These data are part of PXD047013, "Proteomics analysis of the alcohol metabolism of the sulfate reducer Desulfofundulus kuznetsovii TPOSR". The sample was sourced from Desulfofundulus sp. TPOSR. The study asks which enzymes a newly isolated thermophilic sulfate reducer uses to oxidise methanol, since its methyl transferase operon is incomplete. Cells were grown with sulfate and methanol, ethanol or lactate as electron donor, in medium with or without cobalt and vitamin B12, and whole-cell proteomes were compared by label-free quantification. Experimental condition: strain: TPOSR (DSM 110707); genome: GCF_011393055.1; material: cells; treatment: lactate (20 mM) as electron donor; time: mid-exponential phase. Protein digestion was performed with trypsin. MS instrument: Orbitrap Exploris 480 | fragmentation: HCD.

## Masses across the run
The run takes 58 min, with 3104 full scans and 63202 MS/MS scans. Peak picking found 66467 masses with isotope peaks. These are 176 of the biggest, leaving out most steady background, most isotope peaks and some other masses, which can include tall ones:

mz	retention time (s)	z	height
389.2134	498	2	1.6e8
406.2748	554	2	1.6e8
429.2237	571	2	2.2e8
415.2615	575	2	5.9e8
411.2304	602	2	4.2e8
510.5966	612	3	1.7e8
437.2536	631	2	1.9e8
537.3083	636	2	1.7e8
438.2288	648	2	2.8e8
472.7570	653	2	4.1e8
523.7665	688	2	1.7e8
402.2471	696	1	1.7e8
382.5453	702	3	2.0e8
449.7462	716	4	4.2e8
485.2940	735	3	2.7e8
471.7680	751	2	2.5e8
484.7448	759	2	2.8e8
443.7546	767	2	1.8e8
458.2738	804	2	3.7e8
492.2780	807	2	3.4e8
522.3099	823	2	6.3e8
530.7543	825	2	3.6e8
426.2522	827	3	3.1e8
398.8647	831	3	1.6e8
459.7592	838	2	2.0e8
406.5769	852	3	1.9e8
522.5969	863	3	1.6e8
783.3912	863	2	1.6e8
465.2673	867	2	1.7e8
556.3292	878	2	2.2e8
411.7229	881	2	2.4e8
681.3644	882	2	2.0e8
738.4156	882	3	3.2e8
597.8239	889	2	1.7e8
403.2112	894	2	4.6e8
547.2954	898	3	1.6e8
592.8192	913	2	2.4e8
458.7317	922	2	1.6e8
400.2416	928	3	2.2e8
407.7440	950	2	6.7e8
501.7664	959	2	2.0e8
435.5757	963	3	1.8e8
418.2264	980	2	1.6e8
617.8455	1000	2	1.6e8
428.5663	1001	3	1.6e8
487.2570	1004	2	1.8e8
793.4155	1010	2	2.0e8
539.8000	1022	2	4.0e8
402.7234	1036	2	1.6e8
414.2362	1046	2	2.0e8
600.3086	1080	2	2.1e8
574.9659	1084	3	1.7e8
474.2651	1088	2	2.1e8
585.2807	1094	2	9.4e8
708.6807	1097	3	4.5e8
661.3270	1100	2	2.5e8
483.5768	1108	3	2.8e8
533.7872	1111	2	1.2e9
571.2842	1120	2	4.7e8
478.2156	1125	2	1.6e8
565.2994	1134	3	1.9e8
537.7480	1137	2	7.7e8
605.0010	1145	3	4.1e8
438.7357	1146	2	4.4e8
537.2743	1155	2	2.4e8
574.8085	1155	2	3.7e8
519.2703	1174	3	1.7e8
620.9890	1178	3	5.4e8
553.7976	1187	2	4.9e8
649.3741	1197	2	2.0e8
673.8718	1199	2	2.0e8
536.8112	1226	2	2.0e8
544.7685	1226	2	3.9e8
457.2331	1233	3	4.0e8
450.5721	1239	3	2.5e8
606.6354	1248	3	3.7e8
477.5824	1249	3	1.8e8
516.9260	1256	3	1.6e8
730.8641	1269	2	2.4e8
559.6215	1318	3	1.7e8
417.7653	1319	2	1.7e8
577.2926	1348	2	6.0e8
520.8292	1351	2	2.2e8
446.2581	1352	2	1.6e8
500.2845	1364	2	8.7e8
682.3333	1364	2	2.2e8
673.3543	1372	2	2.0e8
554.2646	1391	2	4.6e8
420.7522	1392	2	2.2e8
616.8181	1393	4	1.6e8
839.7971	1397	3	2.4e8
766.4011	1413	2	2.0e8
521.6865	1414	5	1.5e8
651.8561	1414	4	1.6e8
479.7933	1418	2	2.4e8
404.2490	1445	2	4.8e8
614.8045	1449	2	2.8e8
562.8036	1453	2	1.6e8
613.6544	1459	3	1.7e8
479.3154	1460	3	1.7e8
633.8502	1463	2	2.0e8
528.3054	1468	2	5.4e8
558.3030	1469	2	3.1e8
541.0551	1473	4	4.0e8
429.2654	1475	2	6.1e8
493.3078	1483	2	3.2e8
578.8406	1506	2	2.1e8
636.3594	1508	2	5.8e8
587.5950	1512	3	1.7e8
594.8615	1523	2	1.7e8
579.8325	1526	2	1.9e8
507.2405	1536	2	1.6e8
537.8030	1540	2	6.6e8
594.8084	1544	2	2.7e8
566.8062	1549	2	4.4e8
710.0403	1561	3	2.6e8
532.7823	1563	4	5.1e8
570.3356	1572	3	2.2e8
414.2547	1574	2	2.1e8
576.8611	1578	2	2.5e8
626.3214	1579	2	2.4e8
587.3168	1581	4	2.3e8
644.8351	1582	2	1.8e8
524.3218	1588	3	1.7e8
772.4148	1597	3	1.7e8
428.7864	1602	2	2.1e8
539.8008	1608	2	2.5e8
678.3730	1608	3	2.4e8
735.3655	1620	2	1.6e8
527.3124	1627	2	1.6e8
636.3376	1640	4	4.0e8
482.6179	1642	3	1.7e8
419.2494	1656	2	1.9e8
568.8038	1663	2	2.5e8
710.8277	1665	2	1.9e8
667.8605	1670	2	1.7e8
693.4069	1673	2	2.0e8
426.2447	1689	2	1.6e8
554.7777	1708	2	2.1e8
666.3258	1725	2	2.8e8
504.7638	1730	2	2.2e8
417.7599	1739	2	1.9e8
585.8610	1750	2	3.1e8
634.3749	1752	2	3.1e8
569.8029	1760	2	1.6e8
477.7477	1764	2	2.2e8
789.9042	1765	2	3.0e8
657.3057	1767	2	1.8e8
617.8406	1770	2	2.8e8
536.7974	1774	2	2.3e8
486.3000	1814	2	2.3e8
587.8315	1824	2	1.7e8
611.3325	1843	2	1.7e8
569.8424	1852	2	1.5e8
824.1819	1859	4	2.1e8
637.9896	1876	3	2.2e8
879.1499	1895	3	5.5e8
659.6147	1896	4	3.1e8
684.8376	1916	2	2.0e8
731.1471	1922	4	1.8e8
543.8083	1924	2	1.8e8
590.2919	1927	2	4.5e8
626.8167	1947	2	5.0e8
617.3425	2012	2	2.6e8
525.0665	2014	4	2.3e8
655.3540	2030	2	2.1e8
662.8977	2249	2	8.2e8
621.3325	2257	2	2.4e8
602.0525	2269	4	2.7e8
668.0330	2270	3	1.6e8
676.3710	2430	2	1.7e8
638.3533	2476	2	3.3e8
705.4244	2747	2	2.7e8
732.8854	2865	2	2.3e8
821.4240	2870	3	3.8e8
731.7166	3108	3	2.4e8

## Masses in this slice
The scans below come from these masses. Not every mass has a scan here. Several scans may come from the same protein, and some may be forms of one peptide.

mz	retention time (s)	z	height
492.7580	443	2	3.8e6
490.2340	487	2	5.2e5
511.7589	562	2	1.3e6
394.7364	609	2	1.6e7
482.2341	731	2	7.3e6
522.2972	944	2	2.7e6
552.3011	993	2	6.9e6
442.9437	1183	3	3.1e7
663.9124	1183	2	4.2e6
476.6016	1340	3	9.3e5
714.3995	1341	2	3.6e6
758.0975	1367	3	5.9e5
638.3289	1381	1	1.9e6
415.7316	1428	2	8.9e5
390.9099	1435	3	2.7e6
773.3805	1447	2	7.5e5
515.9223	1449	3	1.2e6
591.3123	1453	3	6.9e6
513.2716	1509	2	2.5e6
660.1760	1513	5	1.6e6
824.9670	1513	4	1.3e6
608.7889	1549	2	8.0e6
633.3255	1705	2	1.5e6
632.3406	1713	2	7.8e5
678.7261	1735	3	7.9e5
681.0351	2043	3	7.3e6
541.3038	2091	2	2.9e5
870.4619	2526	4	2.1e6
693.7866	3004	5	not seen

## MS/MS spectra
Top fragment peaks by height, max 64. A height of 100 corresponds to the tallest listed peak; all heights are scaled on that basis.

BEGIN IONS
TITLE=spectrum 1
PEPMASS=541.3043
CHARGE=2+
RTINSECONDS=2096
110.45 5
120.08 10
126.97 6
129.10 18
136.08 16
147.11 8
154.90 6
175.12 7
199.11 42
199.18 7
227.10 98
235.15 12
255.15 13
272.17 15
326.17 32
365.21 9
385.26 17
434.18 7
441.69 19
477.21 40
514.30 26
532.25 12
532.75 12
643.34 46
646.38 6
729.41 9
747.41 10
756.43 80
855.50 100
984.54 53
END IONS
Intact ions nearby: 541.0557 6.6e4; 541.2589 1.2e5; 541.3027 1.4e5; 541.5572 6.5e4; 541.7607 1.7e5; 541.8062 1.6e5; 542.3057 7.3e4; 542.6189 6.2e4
Top hit: unassigned

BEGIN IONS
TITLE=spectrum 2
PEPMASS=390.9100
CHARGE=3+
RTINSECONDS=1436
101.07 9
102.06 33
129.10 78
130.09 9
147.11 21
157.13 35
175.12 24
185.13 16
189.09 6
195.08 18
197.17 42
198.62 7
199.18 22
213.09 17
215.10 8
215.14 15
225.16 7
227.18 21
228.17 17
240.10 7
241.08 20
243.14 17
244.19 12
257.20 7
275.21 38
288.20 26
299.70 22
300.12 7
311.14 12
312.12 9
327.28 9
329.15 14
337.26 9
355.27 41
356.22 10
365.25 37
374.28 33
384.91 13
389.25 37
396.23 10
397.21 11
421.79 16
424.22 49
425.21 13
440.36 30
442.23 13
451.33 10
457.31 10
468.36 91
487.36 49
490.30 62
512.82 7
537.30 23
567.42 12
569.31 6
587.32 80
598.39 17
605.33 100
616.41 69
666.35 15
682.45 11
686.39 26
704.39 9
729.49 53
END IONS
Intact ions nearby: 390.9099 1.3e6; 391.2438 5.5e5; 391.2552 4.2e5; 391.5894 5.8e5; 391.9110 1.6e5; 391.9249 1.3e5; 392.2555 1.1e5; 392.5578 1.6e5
Top hit: QEAILEIVKK 99%
Source protein: CBS domain-containing protein (SAMN02745219_00019, A0A1M6A5Q1, Desulfofundulus thermosubterraneus)
Peak identities:
m/z 101.07: a1
m/z 102.06: Imm-E
m/z 129.10: y1-H2O
m/z 130.09: y1-NH3
m/z 147.11: y1
m/z 240.10: b2-H2O
m/z 241.08: b2-NH3
m/z 244.19: y4++
m/z 257.20: y2-H2O
m/z 275.21: y2
m/z 299.70: y5-H2O++
m/z 311.14: b3-H2O
m/z 312.12: b3-NH3
m/z 329.15: b3
m/z 356.22: int(ILE)
m/z 365.25: y6++
m/z 374.28: y3
m/z 384.91: precursor-H2O+++
m/z 421.79: y7++
m/z 424.22: b4-H2O
m/z 442.23: b4
m/z 457.31: y8++
m/z 487.36: y4
m/z 512.82: y9-H2O++
m/z 537.30: b5-H2O
m/z 598.39: y5-H2O
m/z 616.41: y5
m/z 666.35: b6-H2O
m/z 729.49: y6
Apparently also in the isolation window: KIIIVDTTLR, 3+, precursor 391.25. Ions: y1 175.12, y2 288.20, b3 355.27, y3 389.25, b4 468.36, y4 490.30, b5 567.42, y5 605.33, b6 682.45, y6 704.39

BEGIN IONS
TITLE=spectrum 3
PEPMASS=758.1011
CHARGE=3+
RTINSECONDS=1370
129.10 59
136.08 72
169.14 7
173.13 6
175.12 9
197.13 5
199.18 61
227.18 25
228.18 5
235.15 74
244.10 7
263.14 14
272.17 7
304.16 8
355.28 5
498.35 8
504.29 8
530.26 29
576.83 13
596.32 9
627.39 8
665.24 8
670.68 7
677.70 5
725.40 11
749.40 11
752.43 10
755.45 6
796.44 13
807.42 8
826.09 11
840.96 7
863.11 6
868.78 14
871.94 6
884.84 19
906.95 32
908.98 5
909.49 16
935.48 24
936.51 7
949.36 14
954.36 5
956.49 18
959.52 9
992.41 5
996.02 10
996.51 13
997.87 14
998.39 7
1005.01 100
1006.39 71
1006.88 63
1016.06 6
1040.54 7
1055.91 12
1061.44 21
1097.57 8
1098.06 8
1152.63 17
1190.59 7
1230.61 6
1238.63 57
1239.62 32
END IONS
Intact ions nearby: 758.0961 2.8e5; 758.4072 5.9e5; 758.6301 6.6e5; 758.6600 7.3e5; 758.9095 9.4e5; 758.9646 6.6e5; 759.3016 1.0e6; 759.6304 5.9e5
Top hit: KLITHEVDALPVVRPVEGGDK 90%
Source protein: CBS domain-containing protein (SAMN02745219_00019, A0A1M6A5Q1, Desulfofundulus thermosubterraneus)
Peak identities:
m/z 129.10: y1-H2O
m/z 169.14: b3-H2O++
m/z 355.28: b3
m/z 504.29: b9++
m/z 576.83: y11++
m/z 677.70: y19+++
m/z 752.43: precursor-NH3+++
m/z 908.98: y17++
m/z 936.51: b8
m/z 959.52: y18++
m/z 1016.06: y19++
m/z 1152.63: y11

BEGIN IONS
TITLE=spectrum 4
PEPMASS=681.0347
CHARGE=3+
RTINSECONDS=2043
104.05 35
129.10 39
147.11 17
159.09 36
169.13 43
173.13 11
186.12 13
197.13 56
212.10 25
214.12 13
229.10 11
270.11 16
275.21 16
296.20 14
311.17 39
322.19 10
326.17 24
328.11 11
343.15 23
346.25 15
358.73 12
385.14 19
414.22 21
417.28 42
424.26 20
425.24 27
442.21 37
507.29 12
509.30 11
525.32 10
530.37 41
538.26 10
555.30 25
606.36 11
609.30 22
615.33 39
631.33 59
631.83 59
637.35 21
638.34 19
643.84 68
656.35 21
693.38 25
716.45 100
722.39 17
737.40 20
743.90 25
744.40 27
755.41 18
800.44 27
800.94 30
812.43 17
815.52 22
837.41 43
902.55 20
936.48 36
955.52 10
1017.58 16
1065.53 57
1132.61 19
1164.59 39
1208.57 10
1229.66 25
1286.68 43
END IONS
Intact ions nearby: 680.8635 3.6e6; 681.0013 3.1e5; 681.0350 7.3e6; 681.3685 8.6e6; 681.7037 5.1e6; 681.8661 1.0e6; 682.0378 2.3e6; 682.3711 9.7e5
Top hit: MPNVITVGPDDSVWLAAKK 99%
Source protein: CBS domain-containing protein (SAMN02745219_00019, A0A1M6A5Q1, Desulfofundulus thermosubterraneus)
Peak identities:
m/z 104.05: Imm-M
m/z 129.10: y1-H2O
m/z 147.11: y1
m/z 159.09: Imm-W
m/z 186.12: int(NV-CO)
m/z 212.10: int(PN)
m/z 214.12: int(NV)
m/z 270.11: int(GPD)
m/z 275.21: y2
m/z 311.17: int(PNV)
m/z 328.11: int(PDD)
m/z 343.15: b3
m/z 346.25: y3
m/z 358.73: y6++
m/z 385.14: int(GPDD)
m/z 414.22: a4
m/z 417.28: y4
m/z 424.26: int(PNVI)
m/z 442.21: b4
m/z 509.30: y9++
m/z 530.37: y5
m/z 555.30: b5
m/z 615.33: y11++
m/z 637.35: y18+++
m/z 638.34: b6-H2O
m/z 643.84: y12++
m/z 656.35: b6
m/z 693.38: y13++
m/z 716.45: y6
m/z 737.40: b7-H2O
m/z 743.90: y14++
m/z 744.40: y14++ 13C
m/z 755.41: b7
m/z 800.44: y15++
m/z 800.94: y15++ 13C
m/z 812.43: b8
m/z 815.52: y7
m/z 902.55: y8
m/z 955.52: y18++
m/z 1017.58: y9
m/z 1132.61: y10
m/z 1208.57: b12-H2O
m/z 1229.66: y11
m/z 1286.68: y12
Apparently also in the isolation window: VPVEVDIASEFR, 2+, precursor 680.86. Ions: b2 197.13, b3 296.20, y2 322.19, b4 425.24, y4 538.26, y5 609.30, y6 722.39, y7 837.41, y8 936.48, y9 1065.53, y10 1164.59

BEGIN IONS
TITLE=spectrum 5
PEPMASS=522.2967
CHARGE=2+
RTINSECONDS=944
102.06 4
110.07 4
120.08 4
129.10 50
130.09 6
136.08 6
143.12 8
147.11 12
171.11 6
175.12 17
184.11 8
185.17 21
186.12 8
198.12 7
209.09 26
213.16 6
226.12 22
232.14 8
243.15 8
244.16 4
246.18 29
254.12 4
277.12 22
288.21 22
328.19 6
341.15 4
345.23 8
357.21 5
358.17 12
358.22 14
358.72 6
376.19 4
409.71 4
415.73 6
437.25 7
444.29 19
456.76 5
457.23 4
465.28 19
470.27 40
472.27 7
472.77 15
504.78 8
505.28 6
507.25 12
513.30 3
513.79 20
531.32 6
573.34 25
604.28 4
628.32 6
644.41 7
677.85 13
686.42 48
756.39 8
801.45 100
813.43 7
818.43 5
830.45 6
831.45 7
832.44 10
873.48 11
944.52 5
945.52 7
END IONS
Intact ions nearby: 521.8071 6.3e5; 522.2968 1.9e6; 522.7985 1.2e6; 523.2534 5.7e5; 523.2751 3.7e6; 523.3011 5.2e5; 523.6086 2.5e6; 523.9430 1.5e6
Top hit: NKDLEVIGR 99%
Source protein: CBS domain-containing protein (SAMN02745219_00019, A0A1M6A5Q1, Desulfofundulus thermosubterraneus)
Peak identities:
m/z 102.06: Imm-E
m/z 175.12: y1
m/z 226.12: b2-NH3
m/z 232.14: y2
m/z 243.15: b2
m/z 341.15: b3-NH3
m/z 345.23: y3
m/z 357.21: int(KDL)
m/z 444.29: y4
m/z 456.76: y8-NH3++
m/z 457.23: int(DLEV)
m/z 465.28: y8++
m/z 513.30: precursor-H2O++
m/z 513.79: precursor-NH3++
m/z 573.34: y5
m/z 686.42: y6
m/z 801.45: y7

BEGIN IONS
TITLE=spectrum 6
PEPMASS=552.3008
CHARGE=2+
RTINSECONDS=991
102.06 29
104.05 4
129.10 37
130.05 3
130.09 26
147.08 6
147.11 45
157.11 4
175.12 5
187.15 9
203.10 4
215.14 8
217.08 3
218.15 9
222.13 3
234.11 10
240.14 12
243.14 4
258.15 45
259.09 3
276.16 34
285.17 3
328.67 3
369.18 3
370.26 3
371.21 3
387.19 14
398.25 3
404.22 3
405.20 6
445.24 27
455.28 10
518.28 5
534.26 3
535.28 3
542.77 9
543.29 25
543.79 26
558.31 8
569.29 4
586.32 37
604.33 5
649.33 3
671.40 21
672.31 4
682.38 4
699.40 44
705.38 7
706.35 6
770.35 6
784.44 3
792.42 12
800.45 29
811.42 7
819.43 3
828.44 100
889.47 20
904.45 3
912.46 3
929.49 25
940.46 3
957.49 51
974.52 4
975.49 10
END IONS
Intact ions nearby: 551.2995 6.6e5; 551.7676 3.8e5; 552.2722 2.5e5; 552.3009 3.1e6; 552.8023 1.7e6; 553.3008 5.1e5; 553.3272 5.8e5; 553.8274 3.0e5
Top hit: RQLGMLEEK 99%
Source protein: Zinc transport system substrate-binding protein (SAMN02745219_02043, A0A1M6HM04, Desulfofundulus thermosubterraneus)
Peak identities:
m/z 102.06: Imm-E
m/z 104.05: Imm-M
m/z 129.10: y1-H2O
m/z 130.09: y1-NH3
m/z 147.11: y1
m/z 215.14: int(LE-CO)
m/z 243.14: int(LE)
m/z 258.15: y2-H2O
m/z 259.09: int(EE)
m/z 276.16: y2
m/z 285.17: b2
m/z 370.26: a3
m/z 387.19: y3-H2O
m/z 398.25: b3
m/z 405.20: y3
m/z 455.28: b4
m/z 518.28: y4
m/z 543.79: precursor-NH3++
m/z 569.29: b5-NH3
m/z 586.32: b5
m/z 649.33: y5
m/z 671.40: a6
m/z 682.38: b6-NH3
m/z 699.40: b6
m/z 706.35: y6
m/z 800.45: a7
m/z 811.42: b7-NH3
m/z 819.43: y7
m/z 828.44: b7
m/z 929.49: a8
m/z 940.46: b8-NH3
m/z 957.49: b8

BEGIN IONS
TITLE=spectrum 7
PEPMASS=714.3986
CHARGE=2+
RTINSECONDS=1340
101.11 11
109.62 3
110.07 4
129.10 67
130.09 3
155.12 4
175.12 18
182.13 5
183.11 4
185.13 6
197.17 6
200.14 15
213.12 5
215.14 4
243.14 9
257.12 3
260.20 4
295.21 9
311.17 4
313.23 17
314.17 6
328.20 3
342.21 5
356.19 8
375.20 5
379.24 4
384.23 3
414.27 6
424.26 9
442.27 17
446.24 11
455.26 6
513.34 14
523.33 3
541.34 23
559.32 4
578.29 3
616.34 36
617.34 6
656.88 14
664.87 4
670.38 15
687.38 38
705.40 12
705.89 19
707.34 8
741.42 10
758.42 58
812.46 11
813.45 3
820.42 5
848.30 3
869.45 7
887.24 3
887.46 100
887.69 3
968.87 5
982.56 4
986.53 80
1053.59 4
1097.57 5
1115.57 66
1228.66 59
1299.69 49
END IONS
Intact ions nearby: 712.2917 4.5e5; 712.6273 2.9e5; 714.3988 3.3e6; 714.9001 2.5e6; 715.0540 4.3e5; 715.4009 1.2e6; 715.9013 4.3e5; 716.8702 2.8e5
Top hit: KALEVEAAGLAAER 99%
Source protein: Transcriptional regulator, GntR family (SAMN02745219_00333, A0A1M6B7C8, Desulfofundulus thermosubterraneus)
Peak identities:
m/z 101.11: a1
m/z 175.12: y1
m/z 182.13: b2-H2O
m/z 183.11: b2-NH3
m/z 185.13: int(AL)
m/z 200.14: b2
m/z 215.14: int(LE-CO)
m/z 243.14: int(LE)
m/z 295.21: b3-H2O
m/z 313.23: b3
m/z 314.17: int(ALE)
m/z 342.21: int(LEV)
m/z 375.20: y3
m/z 424.26: b4-H2O
m/z 442.27: b4
m/z 446.24: y4
m/z 513.34: a5
m/z 523.33: b5-H2O
m/z 541.34: b5
m/z 559.32: y5
m/z 616.34: y6
m/z 670.38: b6
m/z 687.38: y7
m/z 705.40: precursor-H2O++
m/z 705.89: precursor-NH3++
m/z 741.42: b7
m/z 758.42: y8
m/z 812.46: b8
m/z 869.45: y9-H2O
m/z 887.46: y9
m/z 982.56: b10
m/z 986.53: y10
m/z 1097.57: y11-H2O
m/z 1115.57: y11
m/z 1228.66: y12
m/z 1299.69: y13

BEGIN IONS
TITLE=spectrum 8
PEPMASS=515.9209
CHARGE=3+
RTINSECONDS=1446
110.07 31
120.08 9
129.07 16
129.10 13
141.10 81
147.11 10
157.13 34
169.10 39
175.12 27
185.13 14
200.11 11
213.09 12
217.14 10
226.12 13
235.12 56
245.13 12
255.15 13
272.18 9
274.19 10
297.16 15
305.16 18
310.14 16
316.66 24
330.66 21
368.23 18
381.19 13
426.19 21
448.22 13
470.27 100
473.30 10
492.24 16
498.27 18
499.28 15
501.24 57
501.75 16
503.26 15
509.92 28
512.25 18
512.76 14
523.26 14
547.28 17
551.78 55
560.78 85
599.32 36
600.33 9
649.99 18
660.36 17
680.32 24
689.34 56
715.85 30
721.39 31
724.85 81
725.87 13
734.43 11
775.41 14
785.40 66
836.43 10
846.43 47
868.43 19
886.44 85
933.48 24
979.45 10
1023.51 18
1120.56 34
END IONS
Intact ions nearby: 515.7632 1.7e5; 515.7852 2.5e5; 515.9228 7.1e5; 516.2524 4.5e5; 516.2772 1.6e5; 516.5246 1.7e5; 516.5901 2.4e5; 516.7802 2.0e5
Top hit: PAGAEPHTWEPTPR 99%
Source protein: Zinc transport system substrate-binding protein (SAMN02745219_02043, A0A1M6HM04, Desulfofundulus thermosubterraneus)
Peak identities:
m/z 110.07: Imm-H
m/z 129.07: int(AG)
m/z 141.10: a2
m/z 169.10: b2
m/z 175.12: y1
m/z 200.11: int(AGA)
m/z 226.12: b3
m/z 235.12: int(PH)
m/z 255.15: y2-NH3
m/z 272.18: y2
m/z 297.16: b4
m/z 330.66: b7++
m/z 381.19: b8++
m/z 426.19: b5
m/z 470.27: y4
m/z 503.26: y8-H2O++
m/z 509.92: precursor-H2O+++
m/z 512.25: y8++
m/z 523.26: b6
m/z 551.78: y9-H2O++
m/z 560.78: y9++
m/z 599.32: y5
m/z 680.32: y12-H2O++
m/z 689.34: y12++
m/z 715.85: y13-H2O++
m/z 724.85: y13++
m/z 785.40: y6
m/z 868.43: y7-H2O
m/z 886.44: y7
m/z 1023.51: y8
m/z 1120.56: y9

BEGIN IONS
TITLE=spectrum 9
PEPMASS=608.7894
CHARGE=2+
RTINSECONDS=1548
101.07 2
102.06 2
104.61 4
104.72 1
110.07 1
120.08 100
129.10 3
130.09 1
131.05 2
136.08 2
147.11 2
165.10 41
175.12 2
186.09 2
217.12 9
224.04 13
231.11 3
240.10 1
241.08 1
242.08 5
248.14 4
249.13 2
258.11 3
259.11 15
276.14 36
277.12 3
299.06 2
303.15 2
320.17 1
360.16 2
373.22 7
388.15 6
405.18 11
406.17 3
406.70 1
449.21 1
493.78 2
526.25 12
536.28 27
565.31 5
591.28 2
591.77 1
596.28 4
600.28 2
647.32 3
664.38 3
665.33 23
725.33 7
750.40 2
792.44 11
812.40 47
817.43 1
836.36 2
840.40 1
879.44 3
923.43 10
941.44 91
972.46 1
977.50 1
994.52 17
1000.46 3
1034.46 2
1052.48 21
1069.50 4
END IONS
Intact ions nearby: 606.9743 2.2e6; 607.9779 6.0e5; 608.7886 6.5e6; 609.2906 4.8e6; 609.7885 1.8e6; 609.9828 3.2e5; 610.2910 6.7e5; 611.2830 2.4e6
Top hit: FQEFEYRPT 99%
Source protein: Sporulation-control protein (SAMN02745219_00241, A0A1M6ARB1, Desulfofundulus thermosubterraneus)
Peak identities:
m/z 101.07: Imm-Q
m/z 102.06: y1-H2O
m/z 120.08: Imm-F
m/z 136.08: Imm-Y
m/z 217.12: y2
m/z 240.10: int(QE-H2O)
m/z 248.14: a2
m/z 249.13: int(EF-CO)
m/z 258.11: int(QE)
m/z 259.11: b2-NH3
m/z 276.14: b2
m/z 277.12: int(EF)
m/z 320.17: int(YR)
m/z 373.22: y3
m/z 388.15: b3-NH3
m/z 405.18: b3
m/z 406.70: y6++
m/z 449.21: int(EYR)
m/z 526.25: y8-H2O++
m/z 536.28: y4
m/z 596.28: int(FEYR)
m/z 647.32: y5-H2O
m/z 665.33: y5
m/z 812.40: y6
m/z 923.43: y7-H2O
m/z 941.44: y7
m/z 972.46: a7
m/z 1000.46: b7
m/z 1052.48: y8-NH3
m/z 1069.50: y8

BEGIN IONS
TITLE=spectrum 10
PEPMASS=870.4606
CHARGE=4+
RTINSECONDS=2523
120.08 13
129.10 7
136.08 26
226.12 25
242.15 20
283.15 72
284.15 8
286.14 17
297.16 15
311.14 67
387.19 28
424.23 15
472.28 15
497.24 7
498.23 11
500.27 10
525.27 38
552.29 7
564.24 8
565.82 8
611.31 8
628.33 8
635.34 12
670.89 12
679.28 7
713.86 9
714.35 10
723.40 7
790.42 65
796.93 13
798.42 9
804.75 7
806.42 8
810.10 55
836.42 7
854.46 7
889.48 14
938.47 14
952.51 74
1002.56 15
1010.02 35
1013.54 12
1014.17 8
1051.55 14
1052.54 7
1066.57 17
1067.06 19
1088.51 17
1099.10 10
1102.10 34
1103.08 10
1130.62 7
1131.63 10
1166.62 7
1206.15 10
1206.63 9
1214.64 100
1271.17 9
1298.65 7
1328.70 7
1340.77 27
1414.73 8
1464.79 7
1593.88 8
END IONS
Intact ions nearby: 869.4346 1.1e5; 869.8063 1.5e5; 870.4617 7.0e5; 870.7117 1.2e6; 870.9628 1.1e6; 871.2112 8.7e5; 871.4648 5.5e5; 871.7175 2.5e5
Top hit: YFLQTGLDIPQAIDPVDHDPIQIVPNREFK 99%
Source protein: Sporulation-control protein (SAMN02745219_00241, A0A1M6ARB1, Desulfofundulus thermosubterraneus)
Peak identities:
m/z 120.08: Imm-F
m/z 129.10: y1-H2O
m/z 136.08: Imm-Y
m/z 226.12: int(PQ)
m/z 242.15: int(LQ)
m/z 283.15: a2
m/z 286.14: int(GLD)
m/z 297.16: int(PQA)
m/z 311.14: b2
m/z 387.19: int(TGLD)
m/z 424.23: b3
m/z 525.27: int(PQAID)
m/z 552.29: b4
m/z 564.24: int(PVDHD)
m/z 565.82: y9++
m/z 635.34: y16+++
m/z 670.89: y11++
m/z 790.42: y6
m/z 796.93: y13++
m/z 806.42: b7-NH3
m/z 810.10: y21+++
m/z 854.46: y14++
m/z 889.48: y7
m/z 938.47: b8
m/z 952.51: y16++
m/z 1002.56: y8
m/z 1010.02: y17++
m/z 1051.55: b9
m/z 1066.57: y18++
m/z 1102.10: y19++
m/z 1130.62: y9
m/z 1131.63: y9 13C
m/z 1214.64: y21++
m/z 1271.17: y22++
m/z 1328.70: y23++
m/z 1340.77: y11

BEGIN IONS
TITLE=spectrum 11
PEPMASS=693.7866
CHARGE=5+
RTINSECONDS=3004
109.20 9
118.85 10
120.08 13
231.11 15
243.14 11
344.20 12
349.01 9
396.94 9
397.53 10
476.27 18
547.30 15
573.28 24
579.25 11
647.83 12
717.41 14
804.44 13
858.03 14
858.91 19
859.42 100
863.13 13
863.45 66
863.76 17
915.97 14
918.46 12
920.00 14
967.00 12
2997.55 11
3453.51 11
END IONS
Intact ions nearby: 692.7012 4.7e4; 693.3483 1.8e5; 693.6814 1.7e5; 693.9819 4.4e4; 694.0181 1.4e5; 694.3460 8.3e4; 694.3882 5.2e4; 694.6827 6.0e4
Top hit: unknown

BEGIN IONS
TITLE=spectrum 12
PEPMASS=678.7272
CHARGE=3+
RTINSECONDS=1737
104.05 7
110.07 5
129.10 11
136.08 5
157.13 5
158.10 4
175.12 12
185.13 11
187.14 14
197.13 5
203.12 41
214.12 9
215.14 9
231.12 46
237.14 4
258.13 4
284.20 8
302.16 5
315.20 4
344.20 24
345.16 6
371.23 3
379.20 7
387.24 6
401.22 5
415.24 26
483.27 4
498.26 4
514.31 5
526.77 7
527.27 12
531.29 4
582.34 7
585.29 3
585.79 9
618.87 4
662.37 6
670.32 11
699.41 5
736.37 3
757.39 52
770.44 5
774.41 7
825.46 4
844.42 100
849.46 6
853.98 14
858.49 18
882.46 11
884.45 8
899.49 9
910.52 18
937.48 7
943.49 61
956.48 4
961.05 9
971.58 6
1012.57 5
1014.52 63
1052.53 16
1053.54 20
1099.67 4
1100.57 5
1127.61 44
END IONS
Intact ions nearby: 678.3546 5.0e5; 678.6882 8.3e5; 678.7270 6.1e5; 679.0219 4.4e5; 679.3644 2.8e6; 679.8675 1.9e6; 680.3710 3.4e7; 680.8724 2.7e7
Top hit: ITLGGQDIHKLPVGVVMTR 99%
Source protein: CBS domain-containing protein (SAMN02745219_00019, A0A1M6A5Q1, Desulfofundulus thermosubterraneus)
Peak identities:
m/z 104.05: Imm-M
m/z 110.07: Imm-H
m/z 175.12: y1
m/z 187.14: a2
m/z 197.13: b2-H2O
m/z 215.14: b2
m/z 618.87: y11++
m/z 662.37: y6
m/z 825.46: y15++
m/z 853.98: y16++
m/z 858.49: y8
m/z 910.52: y17++
m/z 961.05: y18++
m/z 971.58: y9
m/z 1099.67: y10

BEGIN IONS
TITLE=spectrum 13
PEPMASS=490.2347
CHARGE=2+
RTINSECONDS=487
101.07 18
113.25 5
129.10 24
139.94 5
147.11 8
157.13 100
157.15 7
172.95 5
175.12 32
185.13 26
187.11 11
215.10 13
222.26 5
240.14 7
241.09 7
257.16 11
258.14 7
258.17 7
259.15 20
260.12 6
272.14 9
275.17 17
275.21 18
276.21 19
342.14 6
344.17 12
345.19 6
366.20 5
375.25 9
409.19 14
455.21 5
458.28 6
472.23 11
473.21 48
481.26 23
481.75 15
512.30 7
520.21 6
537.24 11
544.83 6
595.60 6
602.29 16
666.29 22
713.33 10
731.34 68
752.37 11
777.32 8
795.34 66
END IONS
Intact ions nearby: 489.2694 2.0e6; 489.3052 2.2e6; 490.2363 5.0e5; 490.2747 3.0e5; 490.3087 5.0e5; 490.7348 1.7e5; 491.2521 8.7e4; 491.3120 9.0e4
Top hit: AIEEQSM(+15.99)R 90%
Source protein: Precorrin-8X methylmutase /cobalt-precorrin 8 methylmutase (SAMN02745219_00947, A0A1M6DKG9, Desulfofundulus thermosubterraneus)
Peak identities:
m/z 101.07: Imm-Q
m/z 157.13: a2
m/z 175.12: y1
m/z 185.13: b2
m/z 260.12: y4-H2O++
m/z 345.19: y3-CH4SO
m/z 409.19: y3
m/z 537.24: y4
m/z 602.29: y5-CH4SO
m/z 666.29: y5
m/z 731.34: y6-CH4SO
m/z 777.32: y6-H2O
m/z 795.34: y6

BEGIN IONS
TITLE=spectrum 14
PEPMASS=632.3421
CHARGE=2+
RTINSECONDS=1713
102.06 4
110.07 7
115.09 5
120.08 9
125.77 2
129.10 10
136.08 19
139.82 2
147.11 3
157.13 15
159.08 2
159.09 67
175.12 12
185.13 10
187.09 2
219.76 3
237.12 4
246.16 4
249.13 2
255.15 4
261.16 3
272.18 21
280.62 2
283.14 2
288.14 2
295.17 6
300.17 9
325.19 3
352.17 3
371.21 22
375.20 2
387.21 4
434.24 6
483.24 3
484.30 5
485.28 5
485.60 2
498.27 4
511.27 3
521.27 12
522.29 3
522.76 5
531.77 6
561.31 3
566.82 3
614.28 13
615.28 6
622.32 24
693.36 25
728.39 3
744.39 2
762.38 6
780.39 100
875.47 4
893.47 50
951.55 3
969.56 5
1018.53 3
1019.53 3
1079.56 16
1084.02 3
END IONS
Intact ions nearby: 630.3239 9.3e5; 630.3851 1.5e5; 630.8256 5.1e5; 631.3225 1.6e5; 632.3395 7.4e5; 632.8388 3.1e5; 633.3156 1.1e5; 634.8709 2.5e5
Top hit: ALWLSATSGTTR 99%
Source protein: Transcriptional regulator, GntR family (SAMN02745219_00333, A0A1M6B7C8, Desulfofundulus thermosubterraneus)
Peak identities:
m/z 157.13: a2
m/z 159.08: int(SA)
m/z 159.09: Imm-W
m/z 175.12: y1
m/z 185.13: b2
m/z 272.18: int(LW-CO)
m/z 300.17: int(LW)
m/z 371.21: b3
m/z 387.21: int(WLS)
m/z 434.24: y4
m/z 484.30: b4
m/z 521.27: y5
m/z 531.77: y10-NH3++
m/z 622.32: y6
m/z 693.36: y7
m/z 762.38: y8-H2O
m/z 780.39: y8
m/z 875.47: y9-H2O
m/z 893.47: y9
m/z 1079.56: y10

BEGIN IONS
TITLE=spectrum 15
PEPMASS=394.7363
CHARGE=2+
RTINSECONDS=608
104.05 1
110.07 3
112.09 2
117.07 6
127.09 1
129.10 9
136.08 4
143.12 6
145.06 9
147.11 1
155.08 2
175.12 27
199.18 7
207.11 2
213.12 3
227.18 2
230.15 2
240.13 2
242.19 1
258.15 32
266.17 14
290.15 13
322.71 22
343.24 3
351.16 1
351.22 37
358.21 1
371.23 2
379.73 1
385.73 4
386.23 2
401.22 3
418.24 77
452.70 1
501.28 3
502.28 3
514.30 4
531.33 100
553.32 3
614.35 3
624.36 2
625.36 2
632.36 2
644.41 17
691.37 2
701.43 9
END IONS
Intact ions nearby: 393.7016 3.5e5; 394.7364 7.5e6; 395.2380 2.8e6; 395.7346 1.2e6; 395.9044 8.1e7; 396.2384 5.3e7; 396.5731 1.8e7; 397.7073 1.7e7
Top hit: SGLIKDR 99%
Source protein: Precorrin-8X methylmutase /cobalt-precorrin 8 methylmutase (SAMN02745219_00947, A0A1M6DKG9, Desulfofundulus thermosubterraneus)
Peak identities:
m/z 112.09: Imm-R-NH3
m/z 117.07: a2
m/z 145.06: b2
m/z 175.12: y1
m/z 199.18: int(LI-CO)
m/z 227.18: int(LI)
m/z 230.15: a3
m/z 240.13: b3-H2O
m/z 242.19: int(IK)
m/z 258.15: b3
m/z 266.17: y4++
m/z 290.15: y2
m/z 322.71: y5++
m/z 343.24: a4
m/z 351.22: y6++
m/z 371.23: b4
m/z 385.73: precursor-H2O++
m/z 401.22: y3-NH3
m/z 418.24: y3
m/z 514.30: y4-NH3
m/z 531.33: y4
m/z 614.35: b6
m/z 644.41: y5
m/z 701.43: y6

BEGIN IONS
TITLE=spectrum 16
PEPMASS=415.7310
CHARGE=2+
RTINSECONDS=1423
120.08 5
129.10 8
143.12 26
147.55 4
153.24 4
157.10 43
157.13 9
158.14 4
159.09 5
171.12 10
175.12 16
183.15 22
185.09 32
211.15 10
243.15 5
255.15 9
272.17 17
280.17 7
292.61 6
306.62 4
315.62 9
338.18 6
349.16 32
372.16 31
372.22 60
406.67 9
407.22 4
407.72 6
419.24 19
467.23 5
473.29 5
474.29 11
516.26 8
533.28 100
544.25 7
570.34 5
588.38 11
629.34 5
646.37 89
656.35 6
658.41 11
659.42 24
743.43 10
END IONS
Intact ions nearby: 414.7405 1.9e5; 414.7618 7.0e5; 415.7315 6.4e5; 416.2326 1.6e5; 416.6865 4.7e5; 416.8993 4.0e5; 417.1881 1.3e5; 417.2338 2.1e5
Top hit: SPLNFPR 99%
Source protein: Iron-containing alcohol dehydrogenase (GFC01_00340, A0A6N7IL94, Desulfofundulus thermobenzoicus)
Peak identities:
m/z 120.08: Imm-F
m/z 157.10: a2
m/z 175.12: y1
m/z 183.15: int(PL-CO)
m/z 185.09: b2
m/z 211.15: int(PL)
m/z 255.15: y2-NH3
m/z 272.17: y2
m/z 280.17: b3-H2O
m/z 372.22: y6++
m/z 407.22: precursor-NH3++
m/z 419.24: y3
m/z 516.26: y4-NH3
m/z 533.28: y4
m/z 629.34: y5-NH3
m/z 646.37: y5
m/z 656.35: b6
m/z 743.43: y6

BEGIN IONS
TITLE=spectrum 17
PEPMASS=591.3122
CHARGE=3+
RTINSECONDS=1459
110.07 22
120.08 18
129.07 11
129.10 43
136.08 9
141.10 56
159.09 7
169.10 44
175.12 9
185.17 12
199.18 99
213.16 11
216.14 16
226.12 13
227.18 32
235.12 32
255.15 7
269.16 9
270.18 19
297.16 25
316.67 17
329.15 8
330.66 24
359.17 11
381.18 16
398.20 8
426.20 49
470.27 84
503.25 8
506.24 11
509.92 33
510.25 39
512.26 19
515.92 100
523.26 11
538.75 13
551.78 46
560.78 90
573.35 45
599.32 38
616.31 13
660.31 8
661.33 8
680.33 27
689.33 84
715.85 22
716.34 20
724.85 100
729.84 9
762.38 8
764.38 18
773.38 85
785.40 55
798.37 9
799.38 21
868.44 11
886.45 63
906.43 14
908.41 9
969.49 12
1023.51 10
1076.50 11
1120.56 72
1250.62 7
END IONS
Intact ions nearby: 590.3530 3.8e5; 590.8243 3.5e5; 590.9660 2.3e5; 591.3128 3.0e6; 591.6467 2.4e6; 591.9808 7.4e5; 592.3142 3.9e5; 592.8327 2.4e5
Against scan 8, this peptide measures about 226.17 Da heavier. Shared peaks include that scan's y6, y7, y8, y8++, y9, y9++, y12++ and y13++.
Top hit: LLPAGAEPHTWEPTPR 99%
Source protein: Zinc transport system substrate-binding protein (SAMN02745219_02043, A0A1M6HM04, Desulfofundulus thermosubterraneus)
Peak identities:
m/z 110.07: Imm-H
m/z 129.07: int(AG)
m/z 141.10: int(PA-CO)
m/z 159.09: Imm-W
m/z 169.10: int(PA)
m/z 175.12: y1
m/z 199.18: a2
m/z 226.12: int(PAG)
m/z 227.18: b2
m/z 235.12: int(PH)
m/z 255.15: y2-NH3
m/z 297.16: int(PAGA)
m/z 329.15: int(AGAE)
m/z 426.20: int(PAGAE)
m/z 470.27: y4
m/z 503.25: y8-H2O++
m/z 512.26: y8++
m/z 515.92: y14+++
m/z 523.26: int(PAGAEP)
m/z 551.78: y9-H2O++
m/z 560.78: y9++
m/z 599.32: y5
m/z 680.33: y12-H2O++
m/z 689.33: y12++
m/z 715.85: y13-H2O++
m/z 716.34: y13-NH3++
m/z 724.85: y13++
m/z 764.38: y14-H2O++
m/z 773.38: y14++
m/z 785.40: y6
m/z 868.44: y7-H2O
m/z 886.45: y7
m/z 1023.51: y8
m/z 1120.56: y9

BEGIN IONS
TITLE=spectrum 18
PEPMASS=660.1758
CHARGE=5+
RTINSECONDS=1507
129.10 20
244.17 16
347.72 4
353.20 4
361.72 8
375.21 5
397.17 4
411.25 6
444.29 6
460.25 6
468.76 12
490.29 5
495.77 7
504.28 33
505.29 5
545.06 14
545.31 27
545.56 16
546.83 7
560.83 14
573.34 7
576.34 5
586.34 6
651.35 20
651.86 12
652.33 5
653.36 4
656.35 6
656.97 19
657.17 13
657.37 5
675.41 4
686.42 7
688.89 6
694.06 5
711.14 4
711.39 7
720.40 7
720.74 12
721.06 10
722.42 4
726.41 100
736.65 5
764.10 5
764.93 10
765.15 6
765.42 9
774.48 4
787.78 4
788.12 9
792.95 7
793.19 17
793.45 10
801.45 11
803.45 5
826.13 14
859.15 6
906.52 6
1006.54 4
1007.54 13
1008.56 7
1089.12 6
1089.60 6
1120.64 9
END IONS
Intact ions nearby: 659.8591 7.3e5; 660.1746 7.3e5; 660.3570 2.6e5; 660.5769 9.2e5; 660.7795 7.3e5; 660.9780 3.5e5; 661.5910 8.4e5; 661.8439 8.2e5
Against scan 5, this peptide measures about 2253.26 Da heavier. Recurring here: that scan's y4, y5, y6 and y7.
Top hit: KLITHEVDALPVVRPVEGGDKNKDLEVIGR 90%
Source protein: CBS domain-containing protein (SAMN02745219_00019, A0A1M6A5Q1, Desulfofundulus thermosubterraneus)
Peak identities:
m/z 353.20: b6-NH3++
m/z 361.72: b6++
m/z 411.25: b7++
m/z 444.29: y4
m/z 460.25: b8-NH3++
m/z 468.76: b8++
m/z 495.77: b9-NH3++
m/z 504.28: b9++
m/z 560.83: b10++
m/z 573.34: y5
m/z 586.34: y10++
m/z 686.42: y6
m/z 694.06: y19+++
m/z 722.42: b6
m/z 726.41: y20+++
m/z 764.10: y21+++
m/z 787.78: y22+++
m/z 801.45: y7
m/z 826.13: y23+++
m/z 859.15: y24+++
m/z 1089.12: y20++
m/z 1120.64: b10

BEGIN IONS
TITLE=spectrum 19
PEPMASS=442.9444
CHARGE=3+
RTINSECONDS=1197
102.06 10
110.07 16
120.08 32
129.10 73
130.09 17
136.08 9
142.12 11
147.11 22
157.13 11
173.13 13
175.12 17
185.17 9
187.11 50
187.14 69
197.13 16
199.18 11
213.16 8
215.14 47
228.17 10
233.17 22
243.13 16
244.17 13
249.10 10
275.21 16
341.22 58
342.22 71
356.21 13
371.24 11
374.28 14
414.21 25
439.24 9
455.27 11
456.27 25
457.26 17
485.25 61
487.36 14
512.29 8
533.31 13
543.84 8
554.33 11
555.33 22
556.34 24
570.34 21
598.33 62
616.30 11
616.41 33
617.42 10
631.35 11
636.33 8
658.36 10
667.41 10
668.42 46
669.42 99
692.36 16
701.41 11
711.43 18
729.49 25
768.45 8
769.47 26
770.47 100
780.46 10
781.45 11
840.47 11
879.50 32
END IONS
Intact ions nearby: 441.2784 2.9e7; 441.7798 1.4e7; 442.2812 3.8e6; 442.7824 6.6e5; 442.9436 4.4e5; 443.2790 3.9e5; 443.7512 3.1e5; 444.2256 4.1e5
Compared with scan 2, the neutral mass is about 156.10 Da heavier. Shared peaks include scan 2's y1, y2, y3, y4, y5 and y6. Moved by the same mass: scan 2's b3 to 485.25 (b4 here), b4 to 598.33 (b5 here).
Top hit: RQEAILEIVKK 99%
Source protein: CBS domain-containing protein (SAMN02745219_00019, A0A1M6A5Q1, Desulfofundulus thermosubterraneus)
Peak identities:
m/z 102.06: Imm-E
m/z 129.10: y1-H2O
m/z 130.09: y1-NH3
m/z 147.11: y1
m/z 275.21: y2
m/z 356.21: b6++
m/z 374.28: y3
m/z 414.21: b3
m/z 485.25: b4
m/z 487.36: y4
m/z 570.34: a5
m/z 598.33: b5
m/z 616.41: y5
m/z 711.43: b6
m/z 729.49: y6
m/z 840.47: b7

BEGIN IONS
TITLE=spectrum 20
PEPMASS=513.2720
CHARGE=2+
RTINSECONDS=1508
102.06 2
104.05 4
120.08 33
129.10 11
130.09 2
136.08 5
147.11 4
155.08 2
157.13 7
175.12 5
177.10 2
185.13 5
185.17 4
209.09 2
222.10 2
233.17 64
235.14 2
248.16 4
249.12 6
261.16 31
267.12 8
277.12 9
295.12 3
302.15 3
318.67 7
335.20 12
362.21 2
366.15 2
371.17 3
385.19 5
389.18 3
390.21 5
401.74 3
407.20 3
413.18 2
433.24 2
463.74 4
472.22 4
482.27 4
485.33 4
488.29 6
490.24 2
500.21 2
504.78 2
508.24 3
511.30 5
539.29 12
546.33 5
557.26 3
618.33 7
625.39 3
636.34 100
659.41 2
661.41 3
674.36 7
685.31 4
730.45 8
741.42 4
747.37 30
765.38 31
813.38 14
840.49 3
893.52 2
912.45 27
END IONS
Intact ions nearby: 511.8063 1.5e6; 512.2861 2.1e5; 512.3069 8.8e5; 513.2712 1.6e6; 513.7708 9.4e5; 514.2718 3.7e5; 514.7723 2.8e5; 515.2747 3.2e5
Top hit: IFEPGFSTK 99%
Source protein: histidine kinase (SAMN02745219_00273, A0A1M6B1D6, Desulfofundulus thermosubterraneus)
Peak identities:
m/z 102.06: Imm-E
m/z 120.08: Imm-F
m/z 129.10: y1-H2O
m/z 130.09: y1-NH3
m/z 147.11: y1
m/z 155.08: int(PG)
m/z 233.17: a2
m/z 248.16: y2
m/z 249.12: int(FE-CO)
m/z 261.16: b2
m/z 277.12: int(FE)
m/z 302.15: int(PGF)
m/z 318.67: y6++
m/z 335.20: y3
m/z 362.21: a3
m/z 389.18: int(PGFS)
m/z 390.21: b3
m/z 539.29: y5
m/z 618.33: y6-H2O
m/z 636.34: y6
m/z 747.37: y7-H2O
m/z 765.38: y7
m/z 912.45: y8
Apparently also in the isolation window: MYAIIATGGK, 2+, precursor 512.78. Ions: b2 295.12, b3 366.15, y5 433.24, y6 546.33, y7 659.41, y8 730.45

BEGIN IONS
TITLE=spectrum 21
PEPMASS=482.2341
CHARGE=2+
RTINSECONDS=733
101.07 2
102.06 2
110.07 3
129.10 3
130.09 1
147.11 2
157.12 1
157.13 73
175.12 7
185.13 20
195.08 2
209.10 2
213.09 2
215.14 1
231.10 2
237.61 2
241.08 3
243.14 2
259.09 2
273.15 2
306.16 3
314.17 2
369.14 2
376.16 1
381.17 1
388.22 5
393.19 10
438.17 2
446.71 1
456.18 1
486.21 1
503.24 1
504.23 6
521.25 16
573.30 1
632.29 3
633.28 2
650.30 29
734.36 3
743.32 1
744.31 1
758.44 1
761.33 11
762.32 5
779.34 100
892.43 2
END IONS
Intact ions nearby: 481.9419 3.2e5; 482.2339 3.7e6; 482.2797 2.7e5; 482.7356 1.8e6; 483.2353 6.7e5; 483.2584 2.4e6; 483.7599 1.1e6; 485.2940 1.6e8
Compared with scan 13, the neutral mass is about 16.00 Da lighter. The peaks in common include that scan's b2 and y1. Shifted by that mass: scan 13's y3 to 393.19, y4 to 521.25, y5 to 650.30, y6 to 779.34.
Top hit: AIEEQSMR 99%
Source protein: Precorrin-8X methylmutase /cobalt-precorrin 8 methylmutase (SAMN02745219_00947, A0A1M6DKG9, Desulfofundulus thermosubterraneus)
Peak identities:
m/z 101.07: Imm-Q
m/z 102.06: Imm-E
m/z 157.13: a2
m/z 175.12: y1
m/z 185.13: b2
m/z 215.14: int(IE-CO)
m/z 231.10: int(EE-CO)
m/z 241.08: int(EE-H2O)
m/z 243.14: int(IE)
m/z 259.09: int(EE)
m/z 306.16: y2
m/z 314.17: b3
m/z 376.16: y3-NH3
m/z 381.17: y6-H2O++
m/z 393.19: y3
m/z 446.71: y7++
m/z 503.24: y4-H2O
m/z 504.23: y4-NH3
m/z 521.25: y4
m/z 632.29: y5-H2O
m/z 650.30: y5
m/z 761.33: y6-H2O
m/z 762.32: y6-NH3
m/z 779.34: y6
m/z 892.43: y7

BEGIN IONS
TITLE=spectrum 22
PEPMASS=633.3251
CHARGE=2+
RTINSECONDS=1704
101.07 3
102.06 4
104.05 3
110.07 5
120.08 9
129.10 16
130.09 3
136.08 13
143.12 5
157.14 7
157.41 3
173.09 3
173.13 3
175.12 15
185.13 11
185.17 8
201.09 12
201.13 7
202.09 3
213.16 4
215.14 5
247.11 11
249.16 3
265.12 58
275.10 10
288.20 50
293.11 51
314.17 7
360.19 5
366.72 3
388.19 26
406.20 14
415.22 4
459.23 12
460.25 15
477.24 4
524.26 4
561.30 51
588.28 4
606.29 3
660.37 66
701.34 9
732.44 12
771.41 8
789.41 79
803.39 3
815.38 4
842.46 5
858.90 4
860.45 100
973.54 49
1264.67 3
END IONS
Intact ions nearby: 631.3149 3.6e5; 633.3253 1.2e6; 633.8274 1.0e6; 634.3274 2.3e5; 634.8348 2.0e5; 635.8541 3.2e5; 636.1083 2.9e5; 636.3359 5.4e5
Top hit: EYLAEVTGDIR 99%
Source protein: histidine kinase (SAMN02745219_00273, A0A1M6B1D6, Desulfofundulus thermosubterraneus)
Peak identities:
m/z 102.06: a1
m/z 136.08: Imm-Y
m/z 157.14: int(LA-CO)
m/z 173.09: int(AE-CO)
m/z 173.13: int(VT-CO)
m/z 175.12: y1
m/z 185.13: int(LA)
m/z 201.09: int(AE)
m/z 201.13: int(VT)
m/z 265.12: a2
m/z 275.10: b2-H2O
m/z 288.20: y2
m/z 293.11: b2
m/z 314.17: int(LAE)
m/z 388.19: b3-H2O
m/z 406.20: b3
m/z 459.23: b4-H2O
m/z 460.25: y4
m/z 477.24: b4
m/z 561.30: y5
m/z 606.29: b5
m/z 660.37: y6
m/z 771.41: y7-H2O
m/z 789.41: y7
m/z 860.45: y8
m/z 973.54: y9

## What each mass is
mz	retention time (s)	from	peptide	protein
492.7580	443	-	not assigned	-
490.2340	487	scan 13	AIEEQSM(+15.99)R	Precorrin-8X methylmutase /cobalt-precorrin 8 methylmutase (A0A1M6DKG9)
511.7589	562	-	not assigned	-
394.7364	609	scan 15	SGLIKDR	Precorrin-8X methylmutase /cobalt-precorrin 8 methylmutase (A0A1M6DKG9)
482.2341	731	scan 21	AIEEQSMR	Precorrin-8X methylmutase /cobalt-precorrin 8 methylmutase (A0A1M6DKG9)
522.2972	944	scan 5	NKDLEVIGR	CBS domain-containing protein (A0A1M6A5Q1)
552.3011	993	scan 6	RQLGMLEEK	Zinc transport system substrate-binding protein (A0A1M6HM04)
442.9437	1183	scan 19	RQEAILEIVKK	CBS domain-containing protein (A0A1M6A5Q1)
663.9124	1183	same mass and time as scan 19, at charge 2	RQEAILEIVKK	CBS domain-containing protein (A0A1M6A5Q1)
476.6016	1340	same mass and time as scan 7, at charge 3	KALEVEAAGLAAER	Transcriptional regulator, GntR family (A0A1M6B7C8)
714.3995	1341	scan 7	KALEVEAAGLAAER	Transcriptional regulator, GntR family (A0A1M6B7C8)
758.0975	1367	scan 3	KLITHEVDALPVVRPVEGGDK	CBS domain-containing protein (A0A1M6A5Q1)
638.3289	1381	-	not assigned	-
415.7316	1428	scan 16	SPLNFPR	Iron-containing alcohol dehydrogenase (A0A6N7IL94)
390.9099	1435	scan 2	QEAILEIVKK	CBS domain-containing protein (A0A1M6A5Q1)
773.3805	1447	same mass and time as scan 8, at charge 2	PAGAEPHTWEPTPR	Zinc transport system substrate-binding protein (A0A1M6HM04)
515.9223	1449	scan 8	PAGAEPHTWEPTPR	Zinc transport system substrate-binding protein (A0A1M6HM04)
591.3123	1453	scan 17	LLPAGAEPHTWEPTPR	Zinc transport system substrate-binding protein (A0A1M6HM04)
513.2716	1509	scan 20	IFEPGFSTK	histidine kinase (A0A1M6B1D6)
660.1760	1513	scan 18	KLITHEVDALPVVRPVEGGDKNKDLEVIGR	CBS domain-containing protein (A0A1M6A5Q1)
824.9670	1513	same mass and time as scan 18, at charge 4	KLITHEVDALPVVRPVEGGDKNKDLEVIGR	CBS domain-containing protein (A0A1M6A5Q1)
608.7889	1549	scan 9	FQEFEYRPT	Sporulation-control protein (A0A1M6ARB1)
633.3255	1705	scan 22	EYLAEVTGDIR	histidine kinase (A0A1M6B1D6)
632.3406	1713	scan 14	ALWLSATSGTTR	Transcriptional regulator, GntR family (A0A1M6B7C8)
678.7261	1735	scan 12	ITLGGQDIHKLPVGVVMTR	CBS domain-containing protein (A0A1M6A5Q1)
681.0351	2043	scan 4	MPNVITVGPDDSVWLAAKK	CBS domain-containing protein (A0A1M6A5Q1)
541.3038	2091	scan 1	not assigned	-
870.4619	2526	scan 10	YFLQTGLDIPQAIDPVDHDPIQIVPNREFK	Sporulation-control protein (A0A1M6ARB1)
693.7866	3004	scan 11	not assigned	-

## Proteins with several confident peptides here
- Scans 2, 3, 4, 5, 12, 18 and 19: 7 peptides of CBS domain-containing protein (SAMN02745219_00019, A0A1M6A5Q1, Desulfofundulus thermosubterraneus). These scans cover residues 6-16 and 129-195 of its 212 residues.
- Scans 6, 8 and 17: 3 peptides of Zinc transport system substrate-binding protein (SAMN02745219_02043, A0A1M6HM04, Desulfofundulus thermosubterraneus). These scans cover residues 61-76 and 100-108 of its 318 residues.
- Scans 7 and 14: 2 peptides of Transcriptional regulator, GntR family (SAMN02745219_00333, A0A1M6B7C8, Desulfofundulus thermosubterraneus). These scans cover residues 106-119 and 185-196 of its 245 residues.
- Scans 9 and 10: 2 peptides of Sporulation-control protein (SAMN02745219_00241, A0A1M6ARB1, Desulfofundulus thermosubterraneus). These scans cover residues 110-139 and 163-171 of its 229 residues.
- Scans 13, 15 and 21: 2 peptides of Precorrin-8X methylmutase /cobalt-precorrin 8 methylmutase (SAMN02745219_00947, A0A1M6DKG9, Desulfofundulus thermosubterraneus). These scans cover residues 9-16 and 81-87 of its 206 residues.
- Scans 20 and 22: 2 peptides of histidine kinase (SAMN02745219_00273, A0A1M6B1D6, Desulfofundulus thermosubterraneus). These scans cover residues 117-127 and 231-239 of its 281 residues.